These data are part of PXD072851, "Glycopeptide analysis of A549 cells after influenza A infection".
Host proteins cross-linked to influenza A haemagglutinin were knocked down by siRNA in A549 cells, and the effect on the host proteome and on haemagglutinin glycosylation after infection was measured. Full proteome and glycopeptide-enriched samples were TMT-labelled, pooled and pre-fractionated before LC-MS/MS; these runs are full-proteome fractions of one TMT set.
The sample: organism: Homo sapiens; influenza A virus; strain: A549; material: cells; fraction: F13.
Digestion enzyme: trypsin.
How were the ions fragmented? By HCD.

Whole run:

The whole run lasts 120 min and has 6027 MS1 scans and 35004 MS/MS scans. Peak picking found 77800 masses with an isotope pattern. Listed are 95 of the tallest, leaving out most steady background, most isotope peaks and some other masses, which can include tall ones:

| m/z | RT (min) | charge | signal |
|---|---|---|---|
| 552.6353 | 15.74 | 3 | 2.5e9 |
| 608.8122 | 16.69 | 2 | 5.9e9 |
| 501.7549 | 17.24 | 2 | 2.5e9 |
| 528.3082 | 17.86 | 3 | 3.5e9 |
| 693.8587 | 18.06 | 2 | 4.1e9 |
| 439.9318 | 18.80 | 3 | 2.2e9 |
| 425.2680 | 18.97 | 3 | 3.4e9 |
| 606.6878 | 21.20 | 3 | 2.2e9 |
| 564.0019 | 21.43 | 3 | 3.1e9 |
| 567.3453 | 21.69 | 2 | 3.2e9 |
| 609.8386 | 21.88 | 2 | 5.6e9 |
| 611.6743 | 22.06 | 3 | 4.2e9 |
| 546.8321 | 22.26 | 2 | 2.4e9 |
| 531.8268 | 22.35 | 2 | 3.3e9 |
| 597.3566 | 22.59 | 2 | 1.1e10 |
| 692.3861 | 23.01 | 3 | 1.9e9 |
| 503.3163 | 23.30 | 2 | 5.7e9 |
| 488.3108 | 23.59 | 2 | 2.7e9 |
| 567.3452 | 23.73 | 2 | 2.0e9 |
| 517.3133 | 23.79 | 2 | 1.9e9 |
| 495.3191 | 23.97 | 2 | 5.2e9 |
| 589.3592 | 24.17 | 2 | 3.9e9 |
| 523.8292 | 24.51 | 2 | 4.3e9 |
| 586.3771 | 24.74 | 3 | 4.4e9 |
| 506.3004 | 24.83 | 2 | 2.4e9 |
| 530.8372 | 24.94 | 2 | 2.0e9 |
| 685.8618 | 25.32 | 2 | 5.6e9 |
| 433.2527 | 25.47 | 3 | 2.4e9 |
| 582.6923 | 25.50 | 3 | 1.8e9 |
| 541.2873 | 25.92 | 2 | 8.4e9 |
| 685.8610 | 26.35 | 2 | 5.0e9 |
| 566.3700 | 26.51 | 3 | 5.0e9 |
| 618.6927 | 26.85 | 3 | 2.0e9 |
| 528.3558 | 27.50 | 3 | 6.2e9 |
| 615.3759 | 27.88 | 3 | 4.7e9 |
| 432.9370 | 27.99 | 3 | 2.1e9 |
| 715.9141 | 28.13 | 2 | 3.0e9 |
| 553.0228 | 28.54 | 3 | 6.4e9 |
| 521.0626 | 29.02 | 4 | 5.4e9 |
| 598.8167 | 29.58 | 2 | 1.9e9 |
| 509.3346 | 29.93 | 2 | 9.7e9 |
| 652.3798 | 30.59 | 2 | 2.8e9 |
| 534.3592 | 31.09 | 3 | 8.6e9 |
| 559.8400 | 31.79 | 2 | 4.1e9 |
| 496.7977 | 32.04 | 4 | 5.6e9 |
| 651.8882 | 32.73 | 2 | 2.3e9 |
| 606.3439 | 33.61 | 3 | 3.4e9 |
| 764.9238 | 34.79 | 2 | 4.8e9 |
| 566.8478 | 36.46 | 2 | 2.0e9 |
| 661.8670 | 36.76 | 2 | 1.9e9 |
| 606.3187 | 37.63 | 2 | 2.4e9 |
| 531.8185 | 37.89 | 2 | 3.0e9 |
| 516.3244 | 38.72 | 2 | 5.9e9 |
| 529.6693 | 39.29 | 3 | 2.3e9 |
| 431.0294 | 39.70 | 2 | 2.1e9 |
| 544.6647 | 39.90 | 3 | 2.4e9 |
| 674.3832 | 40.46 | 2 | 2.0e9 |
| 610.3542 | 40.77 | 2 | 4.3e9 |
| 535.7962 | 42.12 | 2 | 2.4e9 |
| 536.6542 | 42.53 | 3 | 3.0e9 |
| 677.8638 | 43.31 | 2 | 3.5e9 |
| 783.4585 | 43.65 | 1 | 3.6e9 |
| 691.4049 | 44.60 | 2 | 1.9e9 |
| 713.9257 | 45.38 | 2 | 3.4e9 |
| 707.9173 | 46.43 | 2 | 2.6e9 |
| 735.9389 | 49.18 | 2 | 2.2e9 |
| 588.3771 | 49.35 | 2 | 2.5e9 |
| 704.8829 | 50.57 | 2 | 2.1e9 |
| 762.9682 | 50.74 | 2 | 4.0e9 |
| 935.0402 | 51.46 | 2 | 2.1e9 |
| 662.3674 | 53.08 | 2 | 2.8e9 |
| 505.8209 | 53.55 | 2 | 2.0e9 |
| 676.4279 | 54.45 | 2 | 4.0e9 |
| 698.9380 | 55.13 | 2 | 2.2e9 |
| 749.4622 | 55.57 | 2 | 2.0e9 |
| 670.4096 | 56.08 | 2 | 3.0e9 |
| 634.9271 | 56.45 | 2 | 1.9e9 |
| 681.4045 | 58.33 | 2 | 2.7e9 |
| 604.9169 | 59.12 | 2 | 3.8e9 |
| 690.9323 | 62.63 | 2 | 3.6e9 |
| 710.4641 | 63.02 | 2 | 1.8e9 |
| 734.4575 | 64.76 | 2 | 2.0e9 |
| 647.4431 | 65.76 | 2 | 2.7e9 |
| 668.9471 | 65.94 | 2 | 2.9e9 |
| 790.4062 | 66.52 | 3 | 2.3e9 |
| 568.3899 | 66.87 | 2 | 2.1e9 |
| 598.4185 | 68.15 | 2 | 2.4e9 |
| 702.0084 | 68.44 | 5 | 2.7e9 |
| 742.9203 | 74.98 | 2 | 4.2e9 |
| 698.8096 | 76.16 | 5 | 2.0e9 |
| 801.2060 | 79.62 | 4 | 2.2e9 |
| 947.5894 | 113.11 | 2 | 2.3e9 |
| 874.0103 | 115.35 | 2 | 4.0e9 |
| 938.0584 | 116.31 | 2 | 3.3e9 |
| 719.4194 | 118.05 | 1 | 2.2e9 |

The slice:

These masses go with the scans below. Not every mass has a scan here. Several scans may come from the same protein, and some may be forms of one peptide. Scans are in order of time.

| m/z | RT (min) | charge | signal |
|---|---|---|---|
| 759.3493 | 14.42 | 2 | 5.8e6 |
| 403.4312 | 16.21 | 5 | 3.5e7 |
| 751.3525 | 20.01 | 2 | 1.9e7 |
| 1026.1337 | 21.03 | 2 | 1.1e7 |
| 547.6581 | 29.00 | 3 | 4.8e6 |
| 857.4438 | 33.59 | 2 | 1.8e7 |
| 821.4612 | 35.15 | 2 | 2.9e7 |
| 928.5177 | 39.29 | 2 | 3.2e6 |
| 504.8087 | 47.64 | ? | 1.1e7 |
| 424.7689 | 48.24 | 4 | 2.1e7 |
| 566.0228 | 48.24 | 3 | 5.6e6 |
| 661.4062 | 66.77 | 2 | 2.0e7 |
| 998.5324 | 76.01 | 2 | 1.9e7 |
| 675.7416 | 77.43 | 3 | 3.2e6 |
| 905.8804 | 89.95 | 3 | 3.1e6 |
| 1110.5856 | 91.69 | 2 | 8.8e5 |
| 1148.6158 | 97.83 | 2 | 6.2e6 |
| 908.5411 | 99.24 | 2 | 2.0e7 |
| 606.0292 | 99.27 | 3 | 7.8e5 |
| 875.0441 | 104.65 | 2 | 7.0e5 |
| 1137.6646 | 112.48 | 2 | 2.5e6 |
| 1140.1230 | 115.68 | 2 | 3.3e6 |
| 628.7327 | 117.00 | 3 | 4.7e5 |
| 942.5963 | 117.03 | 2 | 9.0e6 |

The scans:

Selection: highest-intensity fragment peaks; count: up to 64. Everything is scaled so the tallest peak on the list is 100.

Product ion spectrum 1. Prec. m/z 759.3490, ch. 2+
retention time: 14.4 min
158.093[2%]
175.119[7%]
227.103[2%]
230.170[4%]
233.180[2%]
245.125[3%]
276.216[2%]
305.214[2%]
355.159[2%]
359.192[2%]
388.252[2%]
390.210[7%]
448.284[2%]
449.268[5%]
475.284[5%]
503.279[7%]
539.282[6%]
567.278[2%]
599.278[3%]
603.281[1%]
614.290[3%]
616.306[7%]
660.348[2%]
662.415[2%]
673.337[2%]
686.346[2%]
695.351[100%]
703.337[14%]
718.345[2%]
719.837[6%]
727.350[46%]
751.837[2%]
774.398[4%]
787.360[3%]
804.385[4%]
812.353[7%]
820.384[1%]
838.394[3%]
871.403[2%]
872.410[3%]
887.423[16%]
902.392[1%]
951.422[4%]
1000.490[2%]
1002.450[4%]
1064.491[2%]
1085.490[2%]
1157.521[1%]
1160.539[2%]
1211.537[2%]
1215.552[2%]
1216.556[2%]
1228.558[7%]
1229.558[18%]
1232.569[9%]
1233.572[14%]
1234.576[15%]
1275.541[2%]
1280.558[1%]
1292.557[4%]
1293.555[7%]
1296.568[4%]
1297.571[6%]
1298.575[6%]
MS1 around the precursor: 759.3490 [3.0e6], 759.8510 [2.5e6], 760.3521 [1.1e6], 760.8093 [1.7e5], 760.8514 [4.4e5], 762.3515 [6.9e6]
Labelled peaks:
158.093	y1-NH3
175.119	y1
245.125	y2-NH3
305.214	cleaved tag
390.210	y3
503.279	b2-CH4SO
539.282	a2
567.278	b2
599.278	y5-NH3
616.306	y5
703.337	y6
727.350	parent-CH4SO(2+)
787.360	y7-NH3
804.385	y7
838.394	b5-CH4SO
887.423	y8-CH4SO
902.392	b5
951.422	y8
1002.450	y9-CH4SO
1064.491	b7-CH4SO
Likeliest peptide: (+304.21)-M(+15.99)DM(+15.99)TSPEQSR
Posterior probability: 99%
Source protein: Chromosome alignment-maintaining phosphoprotein 1 (CHAMP1, Q96JM3)

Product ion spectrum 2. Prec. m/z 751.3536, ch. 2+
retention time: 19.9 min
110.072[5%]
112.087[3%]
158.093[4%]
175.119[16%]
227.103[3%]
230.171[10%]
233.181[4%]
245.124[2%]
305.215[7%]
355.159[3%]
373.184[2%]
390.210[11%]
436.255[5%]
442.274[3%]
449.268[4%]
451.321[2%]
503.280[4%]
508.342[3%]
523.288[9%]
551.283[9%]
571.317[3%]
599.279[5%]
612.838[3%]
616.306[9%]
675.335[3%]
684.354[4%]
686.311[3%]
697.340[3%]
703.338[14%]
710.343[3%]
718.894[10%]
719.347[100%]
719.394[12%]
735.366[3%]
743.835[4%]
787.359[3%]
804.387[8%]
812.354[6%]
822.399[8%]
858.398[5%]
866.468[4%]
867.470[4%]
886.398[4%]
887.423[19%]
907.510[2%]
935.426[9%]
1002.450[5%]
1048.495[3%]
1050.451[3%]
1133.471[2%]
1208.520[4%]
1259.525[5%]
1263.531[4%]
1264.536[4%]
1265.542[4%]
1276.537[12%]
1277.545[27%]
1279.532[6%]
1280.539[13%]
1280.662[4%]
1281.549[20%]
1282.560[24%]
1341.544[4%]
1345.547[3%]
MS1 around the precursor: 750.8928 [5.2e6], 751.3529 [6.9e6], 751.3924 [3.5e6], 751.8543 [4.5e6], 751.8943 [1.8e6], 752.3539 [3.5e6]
Against scan 1, this peptide measures about 15.99 Da lighter. Recurring here: that scan's y1, y3, y5, y6 and y7. Shifted by that mass: scan 1's b2 to 551.283, b5 to 886.398.
Labelled peaks:
112.087	R-NH3 immonium
158.093	y1-NH3
175.119	y1
245.124	y2-NH3
305.215	cleaved tag
355.159	internal PEQ
373.184	y3-NH3
390.210	y3
436.255	b1
523.288	a2
551.283	b2
599.279	y5-NH3
616.306	y5
686.311	y6-NH3
703.338	y6
735.366	b4-CH4SO
787.359	y7-NH3
804.387	y7
822.399	b5-CH4SO
858.398	a5
886.398	b5
887.423	y8-CH4SO
1002.450	y9-CH4SO
1048.495	b7-CH4SO
Likeliest peptide: (+304.21)-MDM(+15.99)TSPEQSR
Posterior probability: 65%
Competing matches: (+304.21)-M(+15.99)DMTSPEQSR 30%
Source protein: Chromosome alignment-maintaining phosphoprotein 1 (CHAMP1, Q96JM3)

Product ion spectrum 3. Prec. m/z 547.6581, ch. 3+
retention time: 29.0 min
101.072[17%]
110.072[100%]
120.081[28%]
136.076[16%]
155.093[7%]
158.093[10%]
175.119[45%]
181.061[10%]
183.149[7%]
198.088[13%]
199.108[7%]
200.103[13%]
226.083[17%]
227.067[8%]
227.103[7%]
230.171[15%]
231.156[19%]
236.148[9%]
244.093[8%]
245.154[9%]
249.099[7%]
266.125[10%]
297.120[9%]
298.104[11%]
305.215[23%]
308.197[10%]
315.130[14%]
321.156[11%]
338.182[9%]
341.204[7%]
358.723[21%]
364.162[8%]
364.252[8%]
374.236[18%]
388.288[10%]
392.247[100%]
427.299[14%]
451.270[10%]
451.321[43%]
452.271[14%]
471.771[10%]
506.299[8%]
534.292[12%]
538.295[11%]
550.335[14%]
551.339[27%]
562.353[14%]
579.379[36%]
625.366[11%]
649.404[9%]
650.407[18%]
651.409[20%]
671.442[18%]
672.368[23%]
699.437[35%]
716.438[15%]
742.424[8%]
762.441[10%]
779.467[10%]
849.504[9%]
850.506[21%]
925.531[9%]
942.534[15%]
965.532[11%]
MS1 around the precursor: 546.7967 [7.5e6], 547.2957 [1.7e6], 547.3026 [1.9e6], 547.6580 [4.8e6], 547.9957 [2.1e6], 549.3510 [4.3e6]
Labelled peaks:
101.072	Q immonium
110.072	H immonium
305.215	cleaved tag
308.197	internal PPL
358.723	y3(2+)
364.162	internal PEH
364.252	a1
392.247	b1
451.321	y1
471.771	y5(2+)
534.292	internal PPLPE
562.353	y2-NH3
579.379	y2
625.366	y8(2+)
671.442	a4
699.437	b4
716.438	y3
925.531	b6
942.534	y5
Likeliest peptide: (+304.21)-SPPLPEHQK(+304.21)
Posterior probability: 98%
Source protein: Chromosome alignment-maintaining phosphoprotein 1 (CHAMP1, Q96JM3)

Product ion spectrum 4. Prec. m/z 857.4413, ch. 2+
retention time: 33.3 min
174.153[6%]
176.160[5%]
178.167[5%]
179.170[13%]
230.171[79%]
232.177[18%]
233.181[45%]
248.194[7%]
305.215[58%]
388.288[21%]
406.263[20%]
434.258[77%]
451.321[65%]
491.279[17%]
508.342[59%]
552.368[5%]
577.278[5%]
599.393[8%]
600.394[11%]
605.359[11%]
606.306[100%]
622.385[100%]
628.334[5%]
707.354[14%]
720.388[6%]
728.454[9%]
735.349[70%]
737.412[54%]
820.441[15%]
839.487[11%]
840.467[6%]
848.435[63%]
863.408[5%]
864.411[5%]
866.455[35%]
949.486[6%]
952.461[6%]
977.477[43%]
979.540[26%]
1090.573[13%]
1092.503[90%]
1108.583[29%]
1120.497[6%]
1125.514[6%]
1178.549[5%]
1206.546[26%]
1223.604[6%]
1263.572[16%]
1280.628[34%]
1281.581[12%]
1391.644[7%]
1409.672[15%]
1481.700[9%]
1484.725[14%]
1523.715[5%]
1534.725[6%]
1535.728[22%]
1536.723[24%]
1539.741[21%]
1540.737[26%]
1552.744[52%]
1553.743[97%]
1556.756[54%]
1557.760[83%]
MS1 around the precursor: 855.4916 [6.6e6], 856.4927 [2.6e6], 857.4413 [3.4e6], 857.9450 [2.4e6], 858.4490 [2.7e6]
Labelled peaks:
305.215	cleaved tag
406.263	a1
434.258	b1
451.321	y1
491.279	b2
508.342	y2
605.359	y3-NH3
606.306	b3
622.385	y3
707.354	a4
720.388	y4-NH3
735.349	b4
737.412	y4
820.441	a5
848.435	b5
866.455	y5
949.486	a6
977.477	b6
979.540	y6
1090.573	y7-H2O
1092.503	b7
1108.583	y7
1178.549	a8
1206.546	b8
1223.604	y8
1263.572	b9
1280.628	y9
Likeliest peptide: (+304.21)-EGDELEDNGK(+304.21)
Posterior probability: 99%
Source protein: AP-3 complex subunit beta-1 (AP3B1, O00203)

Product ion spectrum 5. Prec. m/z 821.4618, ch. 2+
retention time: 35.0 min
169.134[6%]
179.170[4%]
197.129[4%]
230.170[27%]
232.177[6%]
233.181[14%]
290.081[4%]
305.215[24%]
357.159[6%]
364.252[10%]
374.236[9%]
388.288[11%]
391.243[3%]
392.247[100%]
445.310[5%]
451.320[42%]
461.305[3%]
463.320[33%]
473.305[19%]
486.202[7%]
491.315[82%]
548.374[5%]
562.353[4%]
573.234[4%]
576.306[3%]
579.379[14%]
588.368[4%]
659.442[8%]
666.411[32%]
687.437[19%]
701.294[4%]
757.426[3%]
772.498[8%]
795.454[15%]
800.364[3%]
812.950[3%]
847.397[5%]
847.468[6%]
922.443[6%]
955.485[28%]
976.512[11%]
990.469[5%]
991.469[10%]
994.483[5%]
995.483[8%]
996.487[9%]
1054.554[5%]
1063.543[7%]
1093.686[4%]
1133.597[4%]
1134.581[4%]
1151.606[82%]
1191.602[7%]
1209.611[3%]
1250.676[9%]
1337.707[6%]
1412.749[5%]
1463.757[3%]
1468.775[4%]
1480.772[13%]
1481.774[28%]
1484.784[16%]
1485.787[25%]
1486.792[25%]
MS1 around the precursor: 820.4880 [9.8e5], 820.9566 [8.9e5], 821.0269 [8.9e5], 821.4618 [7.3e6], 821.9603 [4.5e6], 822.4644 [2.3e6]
Labelled peaks:
169.134	internal VP-CO
197.129	internal VP
290.081	internal C(+57.02)E
305.215	cleaved tag
357.159	internal PVC(+57.02)
364.252	a1
392.247	b1
451.320	y1
463.320	a2
473.305	b2-H2O
486.202	internal PVC(+57.02)E
491.315	b2
562.353	y2-NH3
573.234	internal PVC(+57.02)ES
576.306	y7(2+)
579.379	y2
588.368	b3
659.442	a4
666.411	y3
687.437	b4
701.294	internal PVC(+57.02)ESQ
795.454	y4
812.950	parent-NH3(2+)
847.468	b5
955.485	y5
976.512	b6
1054.554	y6
1063.543	b7
1133.597	y7-H2O
1134.581	y7-NH3
1151.606	y7
1191.602	b8
1250.676	y8
Likeliest peptide: (+304.21)-SVPVC(+57.02)ESQK(+304.21)
Posterior probability: 99%
Source protein: Chromosome alignment-maintaining phosphoprotein 1 (CHAMP1, Q96JM3)

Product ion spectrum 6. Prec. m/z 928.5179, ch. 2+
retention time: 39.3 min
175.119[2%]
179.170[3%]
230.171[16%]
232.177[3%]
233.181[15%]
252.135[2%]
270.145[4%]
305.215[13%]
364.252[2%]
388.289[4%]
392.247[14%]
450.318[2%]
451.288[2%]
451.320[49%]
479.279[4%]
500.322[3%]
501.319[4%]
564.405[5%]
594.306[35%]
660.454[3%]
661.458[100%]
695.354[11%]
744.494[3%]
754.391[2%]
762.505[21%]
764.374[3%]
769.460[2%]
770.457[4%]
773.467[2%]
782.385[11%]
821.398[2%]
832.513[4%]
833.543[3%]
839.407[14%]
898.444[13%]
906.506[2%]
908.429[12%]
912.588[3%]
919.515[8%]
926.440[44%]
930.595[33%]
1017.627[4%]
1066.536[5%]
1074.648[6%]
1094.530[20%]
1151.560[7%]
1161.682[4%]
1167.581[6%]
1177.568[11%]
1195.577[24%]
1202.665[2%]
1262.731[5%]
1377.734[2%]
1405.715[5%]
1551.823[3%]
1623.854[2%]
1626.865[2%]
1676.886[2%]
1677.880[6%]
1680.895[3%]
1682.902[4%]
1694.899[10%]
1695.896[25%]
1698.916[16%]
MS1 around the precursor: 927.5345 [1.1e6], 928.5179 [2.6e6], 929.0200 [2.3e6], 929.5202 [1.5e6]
Labelled peaks:
252.135	internal PAT-H2O
270.145	internal PAT
305.215	cleaved tag
364.252	a1
392.247	b1
451.288	a2
451.320	y1
479.279	b2
564.405	y2
594.306	b3
661.458	y3
695.354	b4
744.494	y4-H2O
754.391	a5
762.505	y4
764.374	b5-H2O
782.385	b5
821.398	b6-H2O
833.543	y5
839.407	b6
898.444	a7
908.429	b7-H2O
912.588	y6-H2O
919.515	parent-H2O(2+)
926.440	b7
930.595	y6
1017.627	y7
1066.536	a9
1074.648	y8
1094.530	b9
1161.682	y9
1167.581	a10
1177.568	b10-H2O
1195.577	b10
1262.731	y10
1405.715	b12
Likeliest peptide: (+304.21)-SSDTSGSPATPLK(+304.21)
Posterior probability: 99%
Source protein: Amyloid beta A4 precursor protein-binding family B member 1-interacting protein (APBB1IP, Q7Z5R6)

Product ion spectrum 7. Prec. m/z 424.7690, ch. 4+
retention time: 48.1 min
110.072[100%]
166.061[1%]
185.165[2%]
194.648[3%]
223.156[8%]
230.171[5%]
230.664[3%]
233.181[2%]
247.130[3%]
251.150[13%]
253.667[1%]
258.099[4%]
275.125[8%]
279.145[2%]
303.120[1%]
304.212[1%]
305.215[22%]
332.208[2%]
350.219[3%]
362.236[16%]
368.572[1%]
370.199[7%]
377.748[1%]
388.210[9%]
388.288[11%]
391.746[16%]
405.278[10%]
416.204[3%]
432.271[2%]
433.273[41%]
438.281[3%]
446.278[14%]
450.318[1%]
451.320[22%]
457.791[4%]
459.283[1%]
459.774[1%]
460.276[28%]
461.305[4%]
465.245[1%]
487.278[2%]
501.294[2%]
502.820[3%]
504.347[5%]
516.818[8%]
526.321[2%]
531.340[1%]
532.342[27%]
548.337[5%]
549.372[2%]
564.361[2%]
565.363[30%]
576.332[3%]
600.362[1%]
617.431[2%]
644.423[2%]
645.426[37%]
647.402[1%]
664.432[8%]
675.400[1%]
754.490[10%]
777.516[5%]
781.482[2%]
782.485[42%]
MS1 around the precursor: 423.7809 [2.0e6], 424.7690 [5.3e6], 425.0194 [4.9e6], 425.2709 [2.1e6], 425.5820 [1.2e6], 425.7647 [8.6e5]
Labelled peaks:
110.072	H immonium
223.156	internal LH-CO
247.130	internal HH-CO
251.150	internal LH
275.125	internal HH
305.215	cleaved tag
350.219	internal VLH
362.236	b1
388.210	internal LHH
391.746	b5(2+)
405.278	a2
433.273	b2
451.320	y1
457.791	y5(2+)
460.276	b6(2+)
487.278	internal VLHH
501.294	internal LHHL
504.347	a3
516.818	b7(2+)
526.321	y6(2+)
532.342	b3
548.337	y2-NH3
565.363	y2
617.431	a4
645.426	b4
647.402	y3-NH3
664.432	y3
754.490	a5
777.516	y4
782.485	b5
Likeliest peptide: (+304.21)-GAVLHHLVNK(+304.21)
Posterior probability: 99%
Source protein: Chromosome alignment-maintaining phosphoprotein 1 (CHAMP1, Q96JM3)

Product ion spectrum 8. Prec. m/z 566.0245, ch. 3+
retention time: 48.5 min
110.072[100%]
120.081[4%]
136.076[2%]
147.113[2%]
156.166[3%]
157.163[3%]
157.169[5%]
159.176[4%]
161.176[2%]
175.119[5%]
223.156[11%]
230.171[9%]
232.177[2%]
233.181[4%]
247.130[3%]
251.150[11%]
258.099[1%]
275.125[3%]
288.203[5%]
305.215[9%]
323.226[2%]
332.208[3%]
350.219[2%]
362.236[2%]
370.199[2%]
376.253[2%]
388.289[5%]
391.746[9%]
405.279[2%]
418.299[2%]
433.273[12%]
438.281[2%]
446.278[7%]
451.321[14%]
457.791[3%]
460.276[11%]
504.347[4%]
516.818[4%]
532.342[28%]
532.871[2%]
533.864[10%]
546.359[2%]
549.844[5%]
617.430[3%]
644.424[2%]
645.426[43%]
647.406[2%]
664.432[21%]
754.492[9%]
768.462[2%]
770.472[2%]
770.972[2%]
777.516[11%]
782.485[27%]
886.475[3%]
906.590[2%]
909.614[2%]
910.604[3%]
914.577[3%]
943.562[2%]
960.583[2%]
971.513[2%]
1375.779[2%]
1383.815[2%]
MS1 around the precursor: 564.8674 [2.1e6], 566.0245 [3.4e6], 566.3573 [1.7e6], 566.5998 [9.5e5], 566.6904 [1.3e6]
Same neutral mass as scan 7, at another charge and at about the same time. Shared peaks include that scan's b5, b5(2+), b6(2+), b7(2+), y1, y3, y4 and y5(2+).
Labelled peaks:
110.072	H immonium
223.156	internal LH-CO
247.130	internal HH-CO
251.150	internal LH
275.125	internal HH
305.215	cleaved tag
350.219	internal VLH
362.236	b1
391.746	b5(2+)
405.279	a2
433.273	b2
451.321	y1
457.791	y5(2+)
460.276	b6(2+)
504.347	a3
516.818	b7(2+)
532.342	b3
617.430	a4
645.426	b4
647.406	y3-NH3
664.432	y3
754.492	a5
777.516	y4
782.485	b5
914.577	y5
Likeliest peptide: (+304.21)-GAVLHHLVNK(+304.21)
Posterior probability: 99%
Source protein: Chromosome alignment-maintaining phosphoprotein 1 (CHAMP1, Q96JM3)

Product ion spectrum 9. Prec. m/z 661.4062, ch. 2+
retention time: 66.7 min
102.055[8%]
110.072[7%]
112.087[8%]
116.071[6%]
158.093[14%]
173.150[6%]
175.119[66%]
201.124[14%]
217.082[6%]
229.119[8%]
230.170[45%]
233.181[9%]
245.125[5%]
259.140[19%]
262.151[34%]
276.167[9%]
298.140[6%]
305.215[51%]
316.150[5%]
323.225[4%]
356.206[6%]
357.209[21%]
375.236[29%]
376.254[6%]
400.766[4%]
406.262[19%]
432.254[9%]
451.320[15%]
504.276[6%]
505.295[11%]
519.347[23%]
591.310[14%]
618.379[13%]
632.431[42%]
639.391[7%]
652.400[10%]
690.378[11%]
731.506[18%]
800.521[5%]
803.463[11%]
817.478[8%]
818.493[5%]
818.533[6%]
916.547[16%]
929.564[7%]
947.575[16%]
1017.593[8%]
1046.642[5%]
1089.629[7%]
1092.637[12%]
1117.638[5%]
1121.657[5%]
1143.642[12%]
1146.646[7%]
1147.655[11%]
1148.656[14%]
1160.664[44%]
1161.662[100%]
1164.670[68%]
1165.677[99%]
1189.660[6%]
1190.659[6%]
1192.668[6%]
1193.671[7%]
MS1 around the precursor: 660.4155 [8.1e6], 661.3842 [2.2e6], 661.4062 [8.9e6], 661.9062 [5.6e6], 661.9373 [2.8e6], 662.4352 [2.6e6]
Labelled peaks:
102.055	E immonium
112.087	R-NH3 immonium
158.093	y1-NH3
175.119	y1
259.140	y2-NH3
276.167	y2
298.140	internal VSE-H2O
305.215	cleaved tag
316.150	internal VSE
375.236	y3
406.262	b1
504.276	y4
519.347	b2
591.310	y5
632.431	b3
652.400	parent-H2O(2+)
690.378	y6
731.506	b4
800.521	b5-H2O
803.463	y7
818.533	b5
916.547	y8
929.564	b6-H2O
947.575	b6
1046.642	b7
Likeliest peptide: (+304.21)-TLLVSEVTR
Posterior probability: 99%
Source protein: SH3 domain-binding protein 4 (SH3BP4, Q9P0V3)

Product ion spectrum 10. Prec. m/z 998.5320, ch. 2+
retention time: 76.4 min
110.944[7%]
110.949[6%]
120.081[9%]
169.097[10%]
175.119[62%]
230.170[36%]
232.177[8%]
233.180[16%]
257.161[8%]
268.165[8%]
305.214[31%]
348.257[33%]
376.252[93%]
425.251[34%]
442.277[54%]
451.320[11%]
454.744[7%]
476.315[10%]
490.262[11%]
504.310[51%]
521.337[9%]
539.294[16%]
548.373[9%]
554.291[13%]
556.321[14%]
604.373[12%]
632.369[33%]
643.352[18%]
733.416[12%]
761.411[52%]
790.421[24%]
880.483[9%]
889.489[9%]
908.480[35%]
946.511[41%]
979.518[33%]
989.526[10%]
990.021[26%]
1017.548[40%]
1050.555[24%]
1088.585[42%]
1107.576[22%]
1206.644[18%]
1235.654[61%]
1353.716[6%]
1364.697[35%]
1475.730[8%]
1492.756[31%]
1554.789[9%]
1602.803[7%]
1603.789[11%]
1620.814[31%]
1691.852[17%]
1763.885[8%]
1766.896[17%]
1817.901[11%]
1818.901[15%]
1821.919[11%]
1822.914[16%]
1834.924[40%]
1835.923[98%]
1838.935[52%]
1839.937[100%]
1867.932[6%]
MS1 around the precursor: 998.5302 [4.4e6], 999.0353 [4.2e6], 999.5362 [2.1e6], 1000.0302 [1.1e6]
Labelled peaks:
120.081	F immonium
169.097	internal PA
175.119	y1
257.161	y2-NH3
268.165	internal PAV
305.214	cleaved tag
348.257	a1
376.252	b1
425.251	y4-NH3
442.277	y4
476.315	a2
504.310	b2
539.294	y5-NH3
556.321	y5
604.373	a3
632.369	b3
643.352	y6
733.416	a4
761.411	b4
790.421	y7
880.483	a5
889.489	y8
908.480	b5
946.511	y9
979.518	b6
989.526	parent-H2O(2+)
990.021	parent-NH3(2+)
1017.548	y10
1050.555	b7
1088.585	y11
1107.576	b8
1206.644	b9
1235.654	y12
1353.716	b10
1364.697	y13
1475.730	y14-NH3
1492.756	y14
1554.789	b12
1602.803	y15-H2O
1603.789	y15-NH3
1620.814	y15
Likeliest peptide: (+304.21)-AQQEFAAGVFSNPAVR
Posterior probability: 99%
Source protein: Secretory carrier-associated membrane protein 3 (SCAMP3, O14828)

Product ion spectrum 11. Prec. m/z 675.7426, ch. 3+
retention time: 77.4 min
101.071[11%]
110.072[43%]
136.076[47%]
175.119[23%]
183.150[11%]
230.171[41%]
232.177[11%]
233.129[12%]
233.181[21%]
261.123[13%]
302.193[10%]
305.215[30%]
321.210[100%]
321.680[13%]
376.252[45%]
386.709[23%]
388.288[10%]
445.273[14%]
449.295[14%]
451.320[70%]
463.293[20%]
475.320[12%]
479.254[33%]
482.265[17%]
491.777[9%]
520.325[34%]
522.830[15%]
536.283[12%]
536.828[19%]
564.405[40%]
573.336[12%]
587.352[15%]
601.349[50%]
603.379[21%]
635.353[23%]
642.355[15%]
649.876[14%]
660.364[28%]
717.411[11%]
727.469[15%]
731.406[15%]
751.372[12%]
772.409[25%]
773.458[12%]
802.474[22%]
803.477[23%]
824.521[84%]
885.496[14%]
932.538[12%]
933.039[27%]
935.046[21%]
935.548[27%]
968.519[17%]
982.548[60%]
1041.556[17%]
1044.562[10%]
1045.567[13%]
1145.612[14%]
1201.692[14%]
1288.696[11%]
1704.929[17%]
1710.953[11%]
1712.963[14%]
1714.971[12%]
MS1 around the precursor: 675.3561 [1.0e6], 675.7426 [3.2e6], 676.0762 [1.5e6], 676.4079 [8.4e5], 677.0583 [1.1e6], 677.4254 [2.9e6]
Labelled peaks:
136.076	Y immonium
305.215	cleaved tag
451.320	y1
463.293	b3(2+)
536.828	b4(2+)
564.405	y2
601.349	b5(2+)
649.876	b6(2+)
727.469	y3
731.406	b7(2+)
824.521	y4
935.548	y5-H2O
1201.692	b5
1288.696	y8
Likeliest peptide: (+304.21)-K(+304.21)GMFEPYLK(+304.21)
Posterior probability: 99%
Source protein: AP-3 complex subunit beta-1 (AP3B1, O00203)

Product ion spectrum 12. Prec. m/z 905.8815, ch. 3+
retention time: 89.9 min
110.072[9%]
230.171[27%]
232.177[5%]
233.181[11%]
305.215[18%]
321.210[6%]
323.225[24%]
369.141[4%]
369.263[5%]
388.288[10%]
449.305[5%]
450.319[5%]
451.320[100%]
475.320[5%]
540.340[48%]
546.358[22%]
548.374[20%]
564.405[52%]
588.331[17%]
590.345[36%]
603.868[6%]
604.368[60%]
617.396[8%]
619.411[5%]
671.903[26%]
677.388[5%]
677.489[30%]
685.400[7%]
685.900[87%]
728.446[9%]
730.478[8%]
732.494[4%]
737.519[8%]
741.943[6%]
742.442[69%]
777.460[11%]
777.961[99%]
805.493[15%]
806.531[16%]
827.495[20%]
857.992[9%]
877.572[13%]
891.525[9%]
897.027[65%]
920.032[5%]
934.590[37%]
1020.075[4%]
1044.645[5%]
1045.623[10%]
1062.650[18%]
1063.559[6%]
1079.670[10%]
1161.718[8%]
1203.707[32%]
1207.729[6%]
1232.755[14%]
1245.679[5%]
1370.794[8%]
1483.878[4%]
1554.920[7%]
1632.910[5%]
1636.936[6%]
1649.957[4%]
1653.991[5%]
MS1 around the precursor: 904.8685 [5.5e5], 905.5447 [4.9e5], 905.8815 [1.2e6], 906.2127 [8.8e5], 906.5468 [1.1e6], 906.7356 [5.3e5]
Labelled peaks:
305.215	cleaved tag
369.263	b1(2+)
451.320	y1
540.340	b4(2+)
564.405	y2
604.368	b5(2+)
677.388	b6-NH3(2+)
677.489	y3
685.900	b6(2+)
737.519	b1
742.442	b7(2+)
777.961	b8(2+)
806.531	y4
827.495	b9(2+)
877.572	y5
891.525	b10(2+)
920.032	b11(2+)
934.590	y6
1020.075	b13(2+)
1044.645	y7-H2O
1045.623	y7-NH3
1062.650	y7
1079.670	b4
1161.718	y8
1207.729	b5
1232.755	y9
1370.794	b6
1483.878	b7
1554.920	b8
1653.991	b9
Likeliest peptide: (+304.21)-K(+304.21)INDQYIAVQGAELIK(+304.21)
Posterior probability: 99%
Source protein: Transmembrane protein 168 (TMEM168, Q9H0V1)

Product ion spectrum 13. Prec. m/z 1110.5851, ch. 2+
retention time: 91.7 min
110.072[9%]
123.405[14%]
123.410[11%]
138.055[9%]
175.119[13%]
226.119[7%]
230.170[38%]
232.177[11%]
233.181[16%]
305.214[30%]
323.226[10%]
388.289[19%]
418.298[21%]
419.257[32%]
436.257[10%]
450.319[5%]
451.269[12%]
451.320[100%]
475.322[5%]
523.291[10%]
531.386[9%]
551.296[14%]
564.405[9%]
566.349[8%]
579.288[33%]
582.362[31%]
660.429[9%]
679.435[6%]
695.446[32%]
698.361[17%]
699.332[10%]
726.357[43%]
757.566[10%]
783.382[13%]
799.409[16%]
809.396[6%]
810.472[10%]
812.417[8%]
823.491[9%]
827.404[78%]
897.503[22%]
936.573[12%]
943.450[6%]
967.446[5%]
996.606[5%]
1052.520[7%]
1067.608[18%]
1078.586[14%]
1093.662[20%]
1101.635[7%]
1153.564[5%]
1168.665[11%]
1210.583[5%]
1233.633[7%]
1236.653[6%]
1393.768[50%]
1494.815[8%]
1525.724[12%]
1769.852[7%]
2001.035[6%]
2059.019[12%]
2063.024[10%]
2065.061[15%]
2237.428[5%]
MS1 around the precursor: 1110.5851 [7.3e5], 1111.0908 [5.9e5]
Labelled peaks:
226.119	internal PQ
305.214	cleaved tag
419.257	b1
451.320	y1
551.296	a2
579.288	b2
582.362	y2
695.446	y3
698.361	a3
726.357	b3
799.409	a4
809.396	b4-H2O
810.472	y4
827.404	b4
897.503	y5
1052.520	b6
1067.608	y7
1153.564	b7
1168.665	y8
1210.583	b8
1393.768	y10
1494.815	y11
1525.724	b11
1769.852	b13
Likeliest peptide: (+304.21)-NC(+57.02)FTPQTGLSDIMK(+304.21)
Posterior probability: 99%
Source protein: Meiosis-specific coiled-coil domain-containing protein MEIOC (MEIOC, A2RUB1)

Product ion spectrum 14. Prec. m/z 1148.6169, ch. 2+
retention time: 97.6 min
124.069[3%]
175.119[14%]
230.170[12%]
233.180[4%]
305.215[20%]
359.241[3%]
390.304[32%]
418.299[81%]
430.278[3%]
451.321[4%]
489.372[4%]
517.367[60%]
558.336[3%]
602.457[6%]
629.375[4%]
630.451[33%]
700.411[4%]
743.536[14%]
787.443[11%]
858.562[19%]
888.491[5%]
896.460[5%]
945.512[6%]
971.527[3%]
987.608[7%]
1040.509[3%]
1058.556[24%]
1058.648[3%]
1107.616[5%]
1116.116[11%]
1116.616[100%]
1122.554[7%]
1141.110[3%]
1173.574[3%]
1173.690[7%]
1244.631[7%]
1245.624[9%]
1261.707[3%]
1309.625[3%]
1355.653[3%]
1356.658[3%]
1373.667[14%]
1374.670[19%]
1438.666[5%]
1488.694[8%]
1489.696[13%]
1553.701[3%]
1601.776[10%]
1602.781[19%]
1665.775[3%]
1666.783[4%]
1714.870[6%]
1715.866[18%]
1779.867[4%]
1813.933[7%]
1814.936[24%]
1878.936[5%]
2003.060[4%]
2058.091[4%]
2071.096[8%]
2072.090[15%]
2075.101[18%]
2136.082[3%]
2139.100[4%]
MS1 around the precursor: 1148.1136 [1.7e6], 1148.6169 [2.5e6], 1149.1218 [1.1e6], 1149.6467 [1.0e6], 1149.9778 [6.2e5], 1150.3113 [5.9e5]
Labelled peaks:
175.119	y1
305.215	cleaved tag
359.241	y3
390.304	a1
418.299	b1
430.278	y4
489.372	a2
517.367	b2
558.336	y5
602.457	a3
629.375	y6
630.451	b3
700.411	y7
743.536	b4
787.443	y8
858.562	b5
888.491	y9
971.527	y10-CH4SO
987.608	b6
1058.556	y11-CH4SO
1058.648	b7
1116.116	parent-CH4SO(2+)
1116.616	parent-CH4SO(2+) 13C
1122.554	y11
1244.631	y13-CH4SO
1245.624	y13-CH4SO 13C
1373.667	y14-CH4SO
1374.670	y14-CH4SO 13C
1488.694	y15-CH4SO
1489.696	y15-CH4SO 13C
1601.776	y16-CH4SO
1602.781	y16-CH4SO 13C
1665.775	y16
1666.783	y16 13C
1714.870	y17-CH4SO
1715.866	y17-CH4SO 13C
1813.933	y18-CH4SO
1814.936	y18-CH4SO 13C
Likeliest peptide: (+304.21)-IVILDEADSM(+15.99)TSAAQAALR via the M+1 peak
Posterior probability: 99%
Source protein: Replication factor C subunit 4 (RFC4, P35249)

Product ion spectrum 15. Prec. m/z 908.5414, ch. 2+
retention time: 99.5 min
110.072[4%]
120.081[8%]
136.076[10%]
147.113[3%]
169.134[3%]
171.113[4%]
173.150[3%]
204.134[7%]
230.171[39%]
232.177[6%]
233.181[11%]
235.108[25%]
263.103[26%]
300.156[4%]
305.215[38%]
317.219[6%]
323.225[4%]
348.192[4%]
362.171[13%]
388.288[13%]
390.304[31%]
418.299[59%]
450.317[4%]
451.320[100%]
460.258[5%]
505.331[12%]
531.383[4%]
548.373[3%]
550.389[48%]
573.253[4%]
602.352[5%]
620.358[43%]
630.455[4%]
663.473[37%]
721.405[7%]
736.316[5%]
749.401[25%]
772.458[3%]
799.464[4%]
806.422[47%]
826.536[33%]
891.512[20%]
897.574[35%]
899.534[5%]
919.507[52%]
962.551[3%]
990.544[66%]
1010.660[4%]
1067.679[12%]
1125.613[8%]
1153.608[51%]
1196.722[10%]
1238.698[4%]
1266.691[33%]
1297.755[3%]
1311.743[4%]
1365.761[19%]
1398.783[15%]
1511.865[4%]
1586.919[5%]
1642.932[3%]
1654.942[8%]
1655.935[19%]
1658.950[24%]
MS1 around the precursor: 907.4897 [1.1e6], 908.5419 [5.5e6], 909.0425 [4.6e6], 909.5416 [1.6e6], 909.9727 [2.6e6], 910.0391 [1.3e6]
Labelled peaks:
136.076	Y immonium
171.113	internal GI
235.108	internal AY
300.156	internal EGI
305.215	cleaved tag
348.192	internal IAY
390.304	a1
418.299	b1
451.320	y1
505.331	b2
550.389	y2
602.352	b3-H2O
620.358	b3
663.473	y3
721.405	a4
749.401	b4
806.422	b5
826.536	y4
891.512	a6
897.574	y5
899.534	parent-H2O(2+)
919.507	b6
962.551	a7
990.544	b7
1010.660	y6
1067.679	y7
1125.613	a8
1153.608	b8
1196.722	y8
1238.698	a9
1266.691	b9
1311.743	y9
1365.761	b10
1398.783	y10
Likeliest peptide: (+304.21)-ISDEGIAYLVK(+304.21)
Posterior probability: 99%
Source protein: Replication factor C subunit 4 (RFC4, P35249)

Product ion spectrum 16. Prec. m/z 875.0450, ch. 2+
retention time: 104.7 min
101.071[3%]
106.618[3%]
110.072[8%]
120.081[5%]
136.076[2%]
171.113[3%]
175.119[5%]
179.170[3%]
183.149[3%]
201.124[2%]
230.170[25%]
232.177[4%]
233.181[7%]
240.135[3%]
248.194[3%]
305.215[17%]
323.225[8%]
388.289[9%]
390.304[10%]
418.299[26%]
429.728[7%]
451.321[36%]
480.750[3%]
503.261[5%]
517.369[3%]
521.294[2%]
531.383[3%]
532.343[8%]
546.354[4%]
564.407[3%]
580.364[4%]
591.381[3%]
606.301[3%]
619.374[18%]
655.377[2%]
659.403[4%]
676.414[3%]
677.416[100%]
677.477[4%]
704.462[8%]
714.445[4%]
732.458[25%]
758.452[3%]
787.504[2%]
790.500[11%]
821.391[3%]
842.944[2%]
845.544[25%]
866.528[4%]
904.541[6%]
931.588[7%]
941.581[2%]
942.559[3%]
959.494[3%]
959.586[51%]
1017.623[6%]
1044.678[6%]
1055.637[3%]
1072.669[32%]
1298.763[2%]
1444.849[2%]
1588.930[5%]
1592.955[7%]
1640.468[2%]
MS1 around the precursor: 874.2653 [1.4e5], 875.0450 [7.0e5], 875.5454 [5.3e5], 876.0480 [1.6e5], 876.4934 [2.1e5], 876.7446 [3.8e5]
Labelled peaks:
201.124	internal SL
305.215	cleaved tag
390.304	a1
418.299	b1
451.321	y1
532.343	b2
580.364	y2
591.381	a3
619.374	b3
659.403	y3-H2O
677.416	y3
704.462	a4
714.445	b4-H2O
732.458	b4
790.500	y4
845.544	b5
866.528	parent-NH3(2+)
904.541	y5
931.588	a6
941.581	b6-H2O
942.559	b6-NH3
959.586	b6
1017.623	y6
1044.678	a7
1055.637	b7-NH3
1072.669	b7
1298.763	b9
Likeliest peptide: (+304.21)-LNSLLNIPEK(+304.21)
Posterior probability: 99%
Source protein: C1GALT1-specific chaperone 1 (C1GALT1C1, Q96EU7)

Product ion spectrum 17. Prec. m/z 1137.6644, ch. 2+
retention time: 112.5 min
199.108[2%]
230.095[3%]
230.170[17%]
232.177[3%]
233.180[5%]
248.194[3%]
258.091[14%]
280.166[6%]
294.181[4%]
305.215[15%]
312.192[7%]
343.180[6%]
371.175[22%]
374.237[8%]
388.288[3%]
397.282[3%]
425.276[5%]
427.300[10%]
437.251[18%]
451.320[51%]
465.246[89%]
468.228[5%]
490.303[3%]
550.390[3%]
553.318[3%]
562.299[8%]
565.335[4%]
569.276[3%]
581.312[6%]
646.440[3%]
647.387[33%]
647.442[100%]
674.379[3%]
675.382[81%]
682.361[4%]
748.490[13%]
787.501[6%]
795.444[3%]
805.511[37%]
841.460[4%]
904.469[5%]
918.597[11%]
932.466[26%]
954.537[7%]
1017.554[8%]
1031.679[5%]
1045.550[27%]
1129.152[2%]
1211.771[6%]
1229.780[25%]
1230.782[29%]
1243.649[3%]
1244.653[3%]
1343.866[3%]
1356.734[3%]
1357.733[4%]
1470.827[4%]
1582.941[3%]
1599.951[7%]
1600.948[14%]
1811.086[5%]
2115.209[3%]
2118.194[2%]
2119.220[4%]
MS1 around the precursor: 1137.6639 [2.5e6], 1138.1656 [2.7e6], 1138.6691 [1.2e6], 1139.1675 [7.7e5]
Labelled peaks:
199.108	internal PT
230.095	internal PC(+57.02)-CO
258.091	internal PC(+57.02)
294.181	internal IPT-H2O
305.215	cleaved tag
312.192	internal IPT
371.175	internal LPC(+57.02)
425.276	internal IPTL
437.251	a1
451.320	y1
465.246	b1
468.228	internal PLPC(+57.02)
550.390	y2
562.299	b2
569.276	internal PC(+57.02)IPT
581.312	internal PLPC(+57.02)I
647.387	a3
647.442	y3
675.382	b3
682.361	internal PC(+57.02)IPTL
748.490	y4
787.501	y5-H2O
805.511	y5
904.469	a5
918.597	y6
932.466	b5
1017.554	a6
1031.679	y7
1045.550	b6
1129.152	parent-NH3(2+)
1211.771	y9-H2O
1229.780	y9
1230.782	y9 13C
1243.649	b8
1244.653	b8 13C
1356.734	b9
1357.733	b9 13C
1599.951	y12
Likeliest peptide: (+304.21)-C(+57.02)PLPC(+57.02)IPTLIGTPVK(+304.21)
Posterior probability: 99%
Source protein: Rac GTPase-activating protein 1 (RACGAP1, Q9H0H5)

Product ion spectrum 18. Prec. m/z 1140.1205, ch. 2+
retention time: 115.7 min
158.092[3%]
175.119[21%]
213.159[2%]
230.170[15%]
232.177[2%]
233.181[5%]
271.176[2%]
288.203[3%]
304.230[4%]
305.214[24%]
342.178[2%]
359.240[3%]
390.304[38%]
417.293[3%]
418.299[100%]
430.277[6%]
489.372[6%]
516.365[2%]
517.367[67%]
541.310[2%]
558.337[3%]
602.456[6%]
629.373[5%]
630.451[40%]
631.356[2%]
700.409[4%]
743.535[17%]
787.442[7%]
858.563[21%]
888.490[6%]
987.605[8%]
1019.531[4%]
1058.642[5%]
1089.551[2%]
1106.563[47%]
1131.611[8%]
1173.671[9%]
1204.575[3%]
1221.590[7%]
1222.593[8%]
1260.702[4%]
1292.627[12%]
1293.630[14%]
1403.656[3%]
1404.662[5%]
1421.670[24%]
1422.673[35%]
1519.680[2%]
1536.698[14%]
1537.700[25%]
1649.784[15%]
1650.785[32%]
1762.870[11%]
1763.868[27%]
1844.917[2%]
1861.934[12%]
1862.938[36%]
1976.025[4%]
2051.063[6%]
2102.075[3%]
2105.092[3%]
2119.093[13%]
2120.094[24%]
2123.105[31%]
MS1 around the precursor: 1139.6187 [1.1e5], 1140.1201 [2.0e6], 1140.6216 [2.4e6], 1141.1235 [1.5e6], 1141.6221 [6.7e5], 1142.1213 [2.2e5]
Labelled peaks:
158.092	y1-NH3
175.119	y1
213.159	internal VI
271.176	y2-NH3
288.203	y2
305.214	cleaved tag
342.178	internal AAQA
359.240	y3
390.304	a1
418.299	b1
430.277	y4
489.372	a2
517.367	b2
541.310	y5-NH3
558.337	y5
602.456	a3
629.373	y6
630.451	b3
700.409	y7
743.535	b4
787.442	y8
858.563	b5
888.490	y9
987.605	b6
1019.531	y10
1058.642	b7
1106.563	y11
1131.611	parent-NH3(2+)
1173.671	b8
1221.590	y12
1222.593	y12 13C
1260.702	b9
1292.627	y13
1293.630	y13 13C
1403.656	y14-H2O
1404.662	y14-H2O 13C
1421.670	y14
1422.673	y14 13C
1519.680	y15-NH3
1536.698	y15
1537.700	y15 13C
1649.784	y16
1762.870	y17
1844.917	y18-NH3
1861.934	y18
Likeliest peptide: (+304.21)-IVILDEADSMTSAAQAALR
Posterior probability: 99%
Source protein: Replication factor C subunit 4 (RFC4, P35249)

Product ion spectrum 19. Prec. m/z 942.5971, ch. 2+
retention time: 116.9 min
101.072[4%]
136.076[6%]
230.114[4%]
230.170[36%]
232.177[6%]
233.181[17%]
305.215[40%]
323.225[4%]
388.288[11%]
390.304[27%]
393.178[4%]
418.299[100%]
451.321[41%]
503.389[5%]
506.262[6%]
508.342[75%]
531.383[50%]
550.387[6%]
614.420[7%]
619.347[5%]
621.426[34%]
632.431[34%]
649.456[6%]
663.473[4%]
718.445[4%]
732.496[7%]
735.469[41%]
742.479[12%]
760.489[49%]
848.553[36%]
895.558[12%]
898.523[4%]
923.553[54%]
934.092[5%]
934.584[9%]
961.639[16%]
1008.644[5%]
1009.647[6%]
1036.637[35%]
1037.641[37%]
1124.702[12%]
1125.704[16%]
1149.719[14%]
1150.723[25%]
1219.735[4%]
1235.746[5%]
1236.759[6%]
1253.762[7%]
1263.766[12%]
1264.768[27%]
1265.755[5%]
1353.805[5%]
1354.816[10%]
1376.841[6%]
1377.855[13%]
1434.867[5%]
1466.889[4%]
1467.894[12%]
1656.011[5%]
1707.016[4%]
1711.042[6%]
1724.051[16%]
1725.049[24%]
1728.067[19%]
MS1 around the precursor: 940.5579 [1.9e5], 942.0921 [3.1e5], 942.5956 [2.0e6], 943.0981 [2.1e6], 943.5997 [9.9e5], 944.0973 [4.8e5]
Labelled peaks:
101.072	Q immonium
136.076	Y immonium
230.114	internal TQ
305.215	cleaved tag
390.304	a1
393.178	internal TQY
418.299	b1
451.321	y1
503.389	a2
506.262	internal LTQY
508.342	y2
531.383	b2
614.420	b3-H2O
621.426	y3
632.431	b3
718.445	y4-NH3
732.496	a4
735.469	y4
742.479	b4-H2O
760.489	b4
848.553	y5
895.558	a5
923.553	b5
961.639	y6
1008.644	a6
1009.647	a6 13C
1036.637	b6
1037.641	b6 13C
1124.702	y7
1125.704	y7 13C
1149.719	b7
1263.766	b8
1353.805	y9
1376.841	b9
1466.889	y10
Likeliest peptide: (+304.21)-LLTQYILNLGK(+304.21)
Posterior probability: 99%
Source protein: AP-3 complex subunit beta-1 (AP3B1, O00203)

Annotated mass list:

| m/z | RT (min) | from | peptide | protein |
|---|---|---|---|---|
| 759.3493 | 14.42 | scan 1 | (+304.21)-M(+15.99)DM(+15.99)TSPEQSR | CHAMP1 |
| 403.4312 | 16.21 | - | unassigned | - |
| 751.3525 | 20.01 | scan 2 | (+304.21)-MDM(+15.99)TSPEQSR (site uncertain) | CHAMP1 |
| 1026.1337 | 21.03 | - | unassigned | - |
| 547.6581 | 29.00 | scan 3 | (+304.21)-SPPLPEHQK(+304.21) | CHAMP1 |
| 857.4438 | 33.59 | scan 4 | (+304.21)-EGDELEDNGK(+304.21) | AP3B1 |
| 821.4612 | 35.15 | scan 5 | (+304.21)-SVPVC(+57.02)ESQK(+304.21) | CHAMP1 |
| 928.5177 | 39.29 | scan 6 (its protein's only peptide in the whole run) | (+304.21)-SSDTSGSPATPLK(+304.21) | APBB1IP (rests on one peptide) |
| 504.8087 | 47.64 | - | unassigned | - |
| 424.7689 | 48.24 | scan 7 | (+304.21)-GAVLHHLVNK(+304.21) | CHAMP1 |
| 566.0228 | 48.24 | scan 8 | (+304.21)-GAVLHHLVNK(+304.21) | CHAMP1 |
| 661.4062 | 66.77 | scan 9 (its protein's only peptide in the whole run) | (+304.21)-TLLVSEVTR | SH3BP4 (rests on one peptide) |
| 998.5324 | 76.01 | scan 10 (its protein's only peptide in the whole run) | (+304.21)-AQQEFAAGVFSNPAVR | SCAMP3 (rests on one peptide) |
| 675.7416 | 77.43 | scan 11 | (+304.21)-K(+304.21)GMFEPYLK(+304.21) | AP3B1 |
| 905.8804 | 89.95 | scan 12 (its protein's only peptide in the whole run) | (+304.21)-K(+304.21)INDQYIAVQGAELIK(+304.21) | TMEM168 (rests on one peptide) |
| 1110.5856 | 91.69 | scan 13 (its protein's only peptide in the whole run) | (+304.21)-NC(+57.02)FTPQTGLSDIMK(+304.21) | MEIOC (rests on one peptide) |
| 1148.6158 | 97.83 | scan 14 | (+304.21)-IVILDEADSM(+15.99)TSAAQAALR via the M+1 peak | RFC4 |
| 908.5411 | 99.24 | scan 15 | (+304.21)-ISDEGIAYLVK(+304.21) | RFC4 |
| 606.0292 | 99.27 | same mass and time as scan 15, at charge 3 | (+304.21)-ISDEGIAYLVK(+304.21) | RFC4 |
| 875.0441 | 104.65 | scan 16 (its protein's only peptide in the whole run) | (+304.21)-LNSLLNIPEK(+304.21) | C1GALT1C1 (rests on one peptide) |
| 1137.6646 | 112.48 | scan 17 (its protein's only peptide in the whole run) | (+304.21)-C(+57.02)PLPC(+57.02)IPTLIGTPVK(+304.21) | RACGAP1 (rests on one peptide) |
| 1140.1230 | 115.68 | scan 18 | (+304.21)-IVILDEADSMTSAAQAALR | RFC4 |
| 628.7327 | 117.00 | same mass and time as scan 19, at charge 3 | (+304.21)-LLTQYILNLGK(+304.21) | AP3B1 |
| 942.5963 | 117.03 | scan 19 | (+304.21)-LLTQYILNLGK(+304.21) | AP3B1 |

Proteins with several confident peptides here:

- Scans 1, 2, 3, 5, 7 and 8: 4 peptides of Chromosome alignment-maintaining phosphoprotein 1 (CHAMP1, Q96JM3). These scans cover residues 108-116, 190-198, 671-680 and 722-731 of its 812 residues.
- Scans 4, 11 and 19: 3 peptides of AP-3 complex subunit beta-1 (AP3B1, O00203). These scans cover residues 262-271, 365-373 and 553-563 of its 1094 residues.
- Scans 14, 15 and 18: 2 peptides of Replication factor C subunit 4 (RFC4, P35249). These scans cover residues 146-164 and 222-232 of its 363 residues.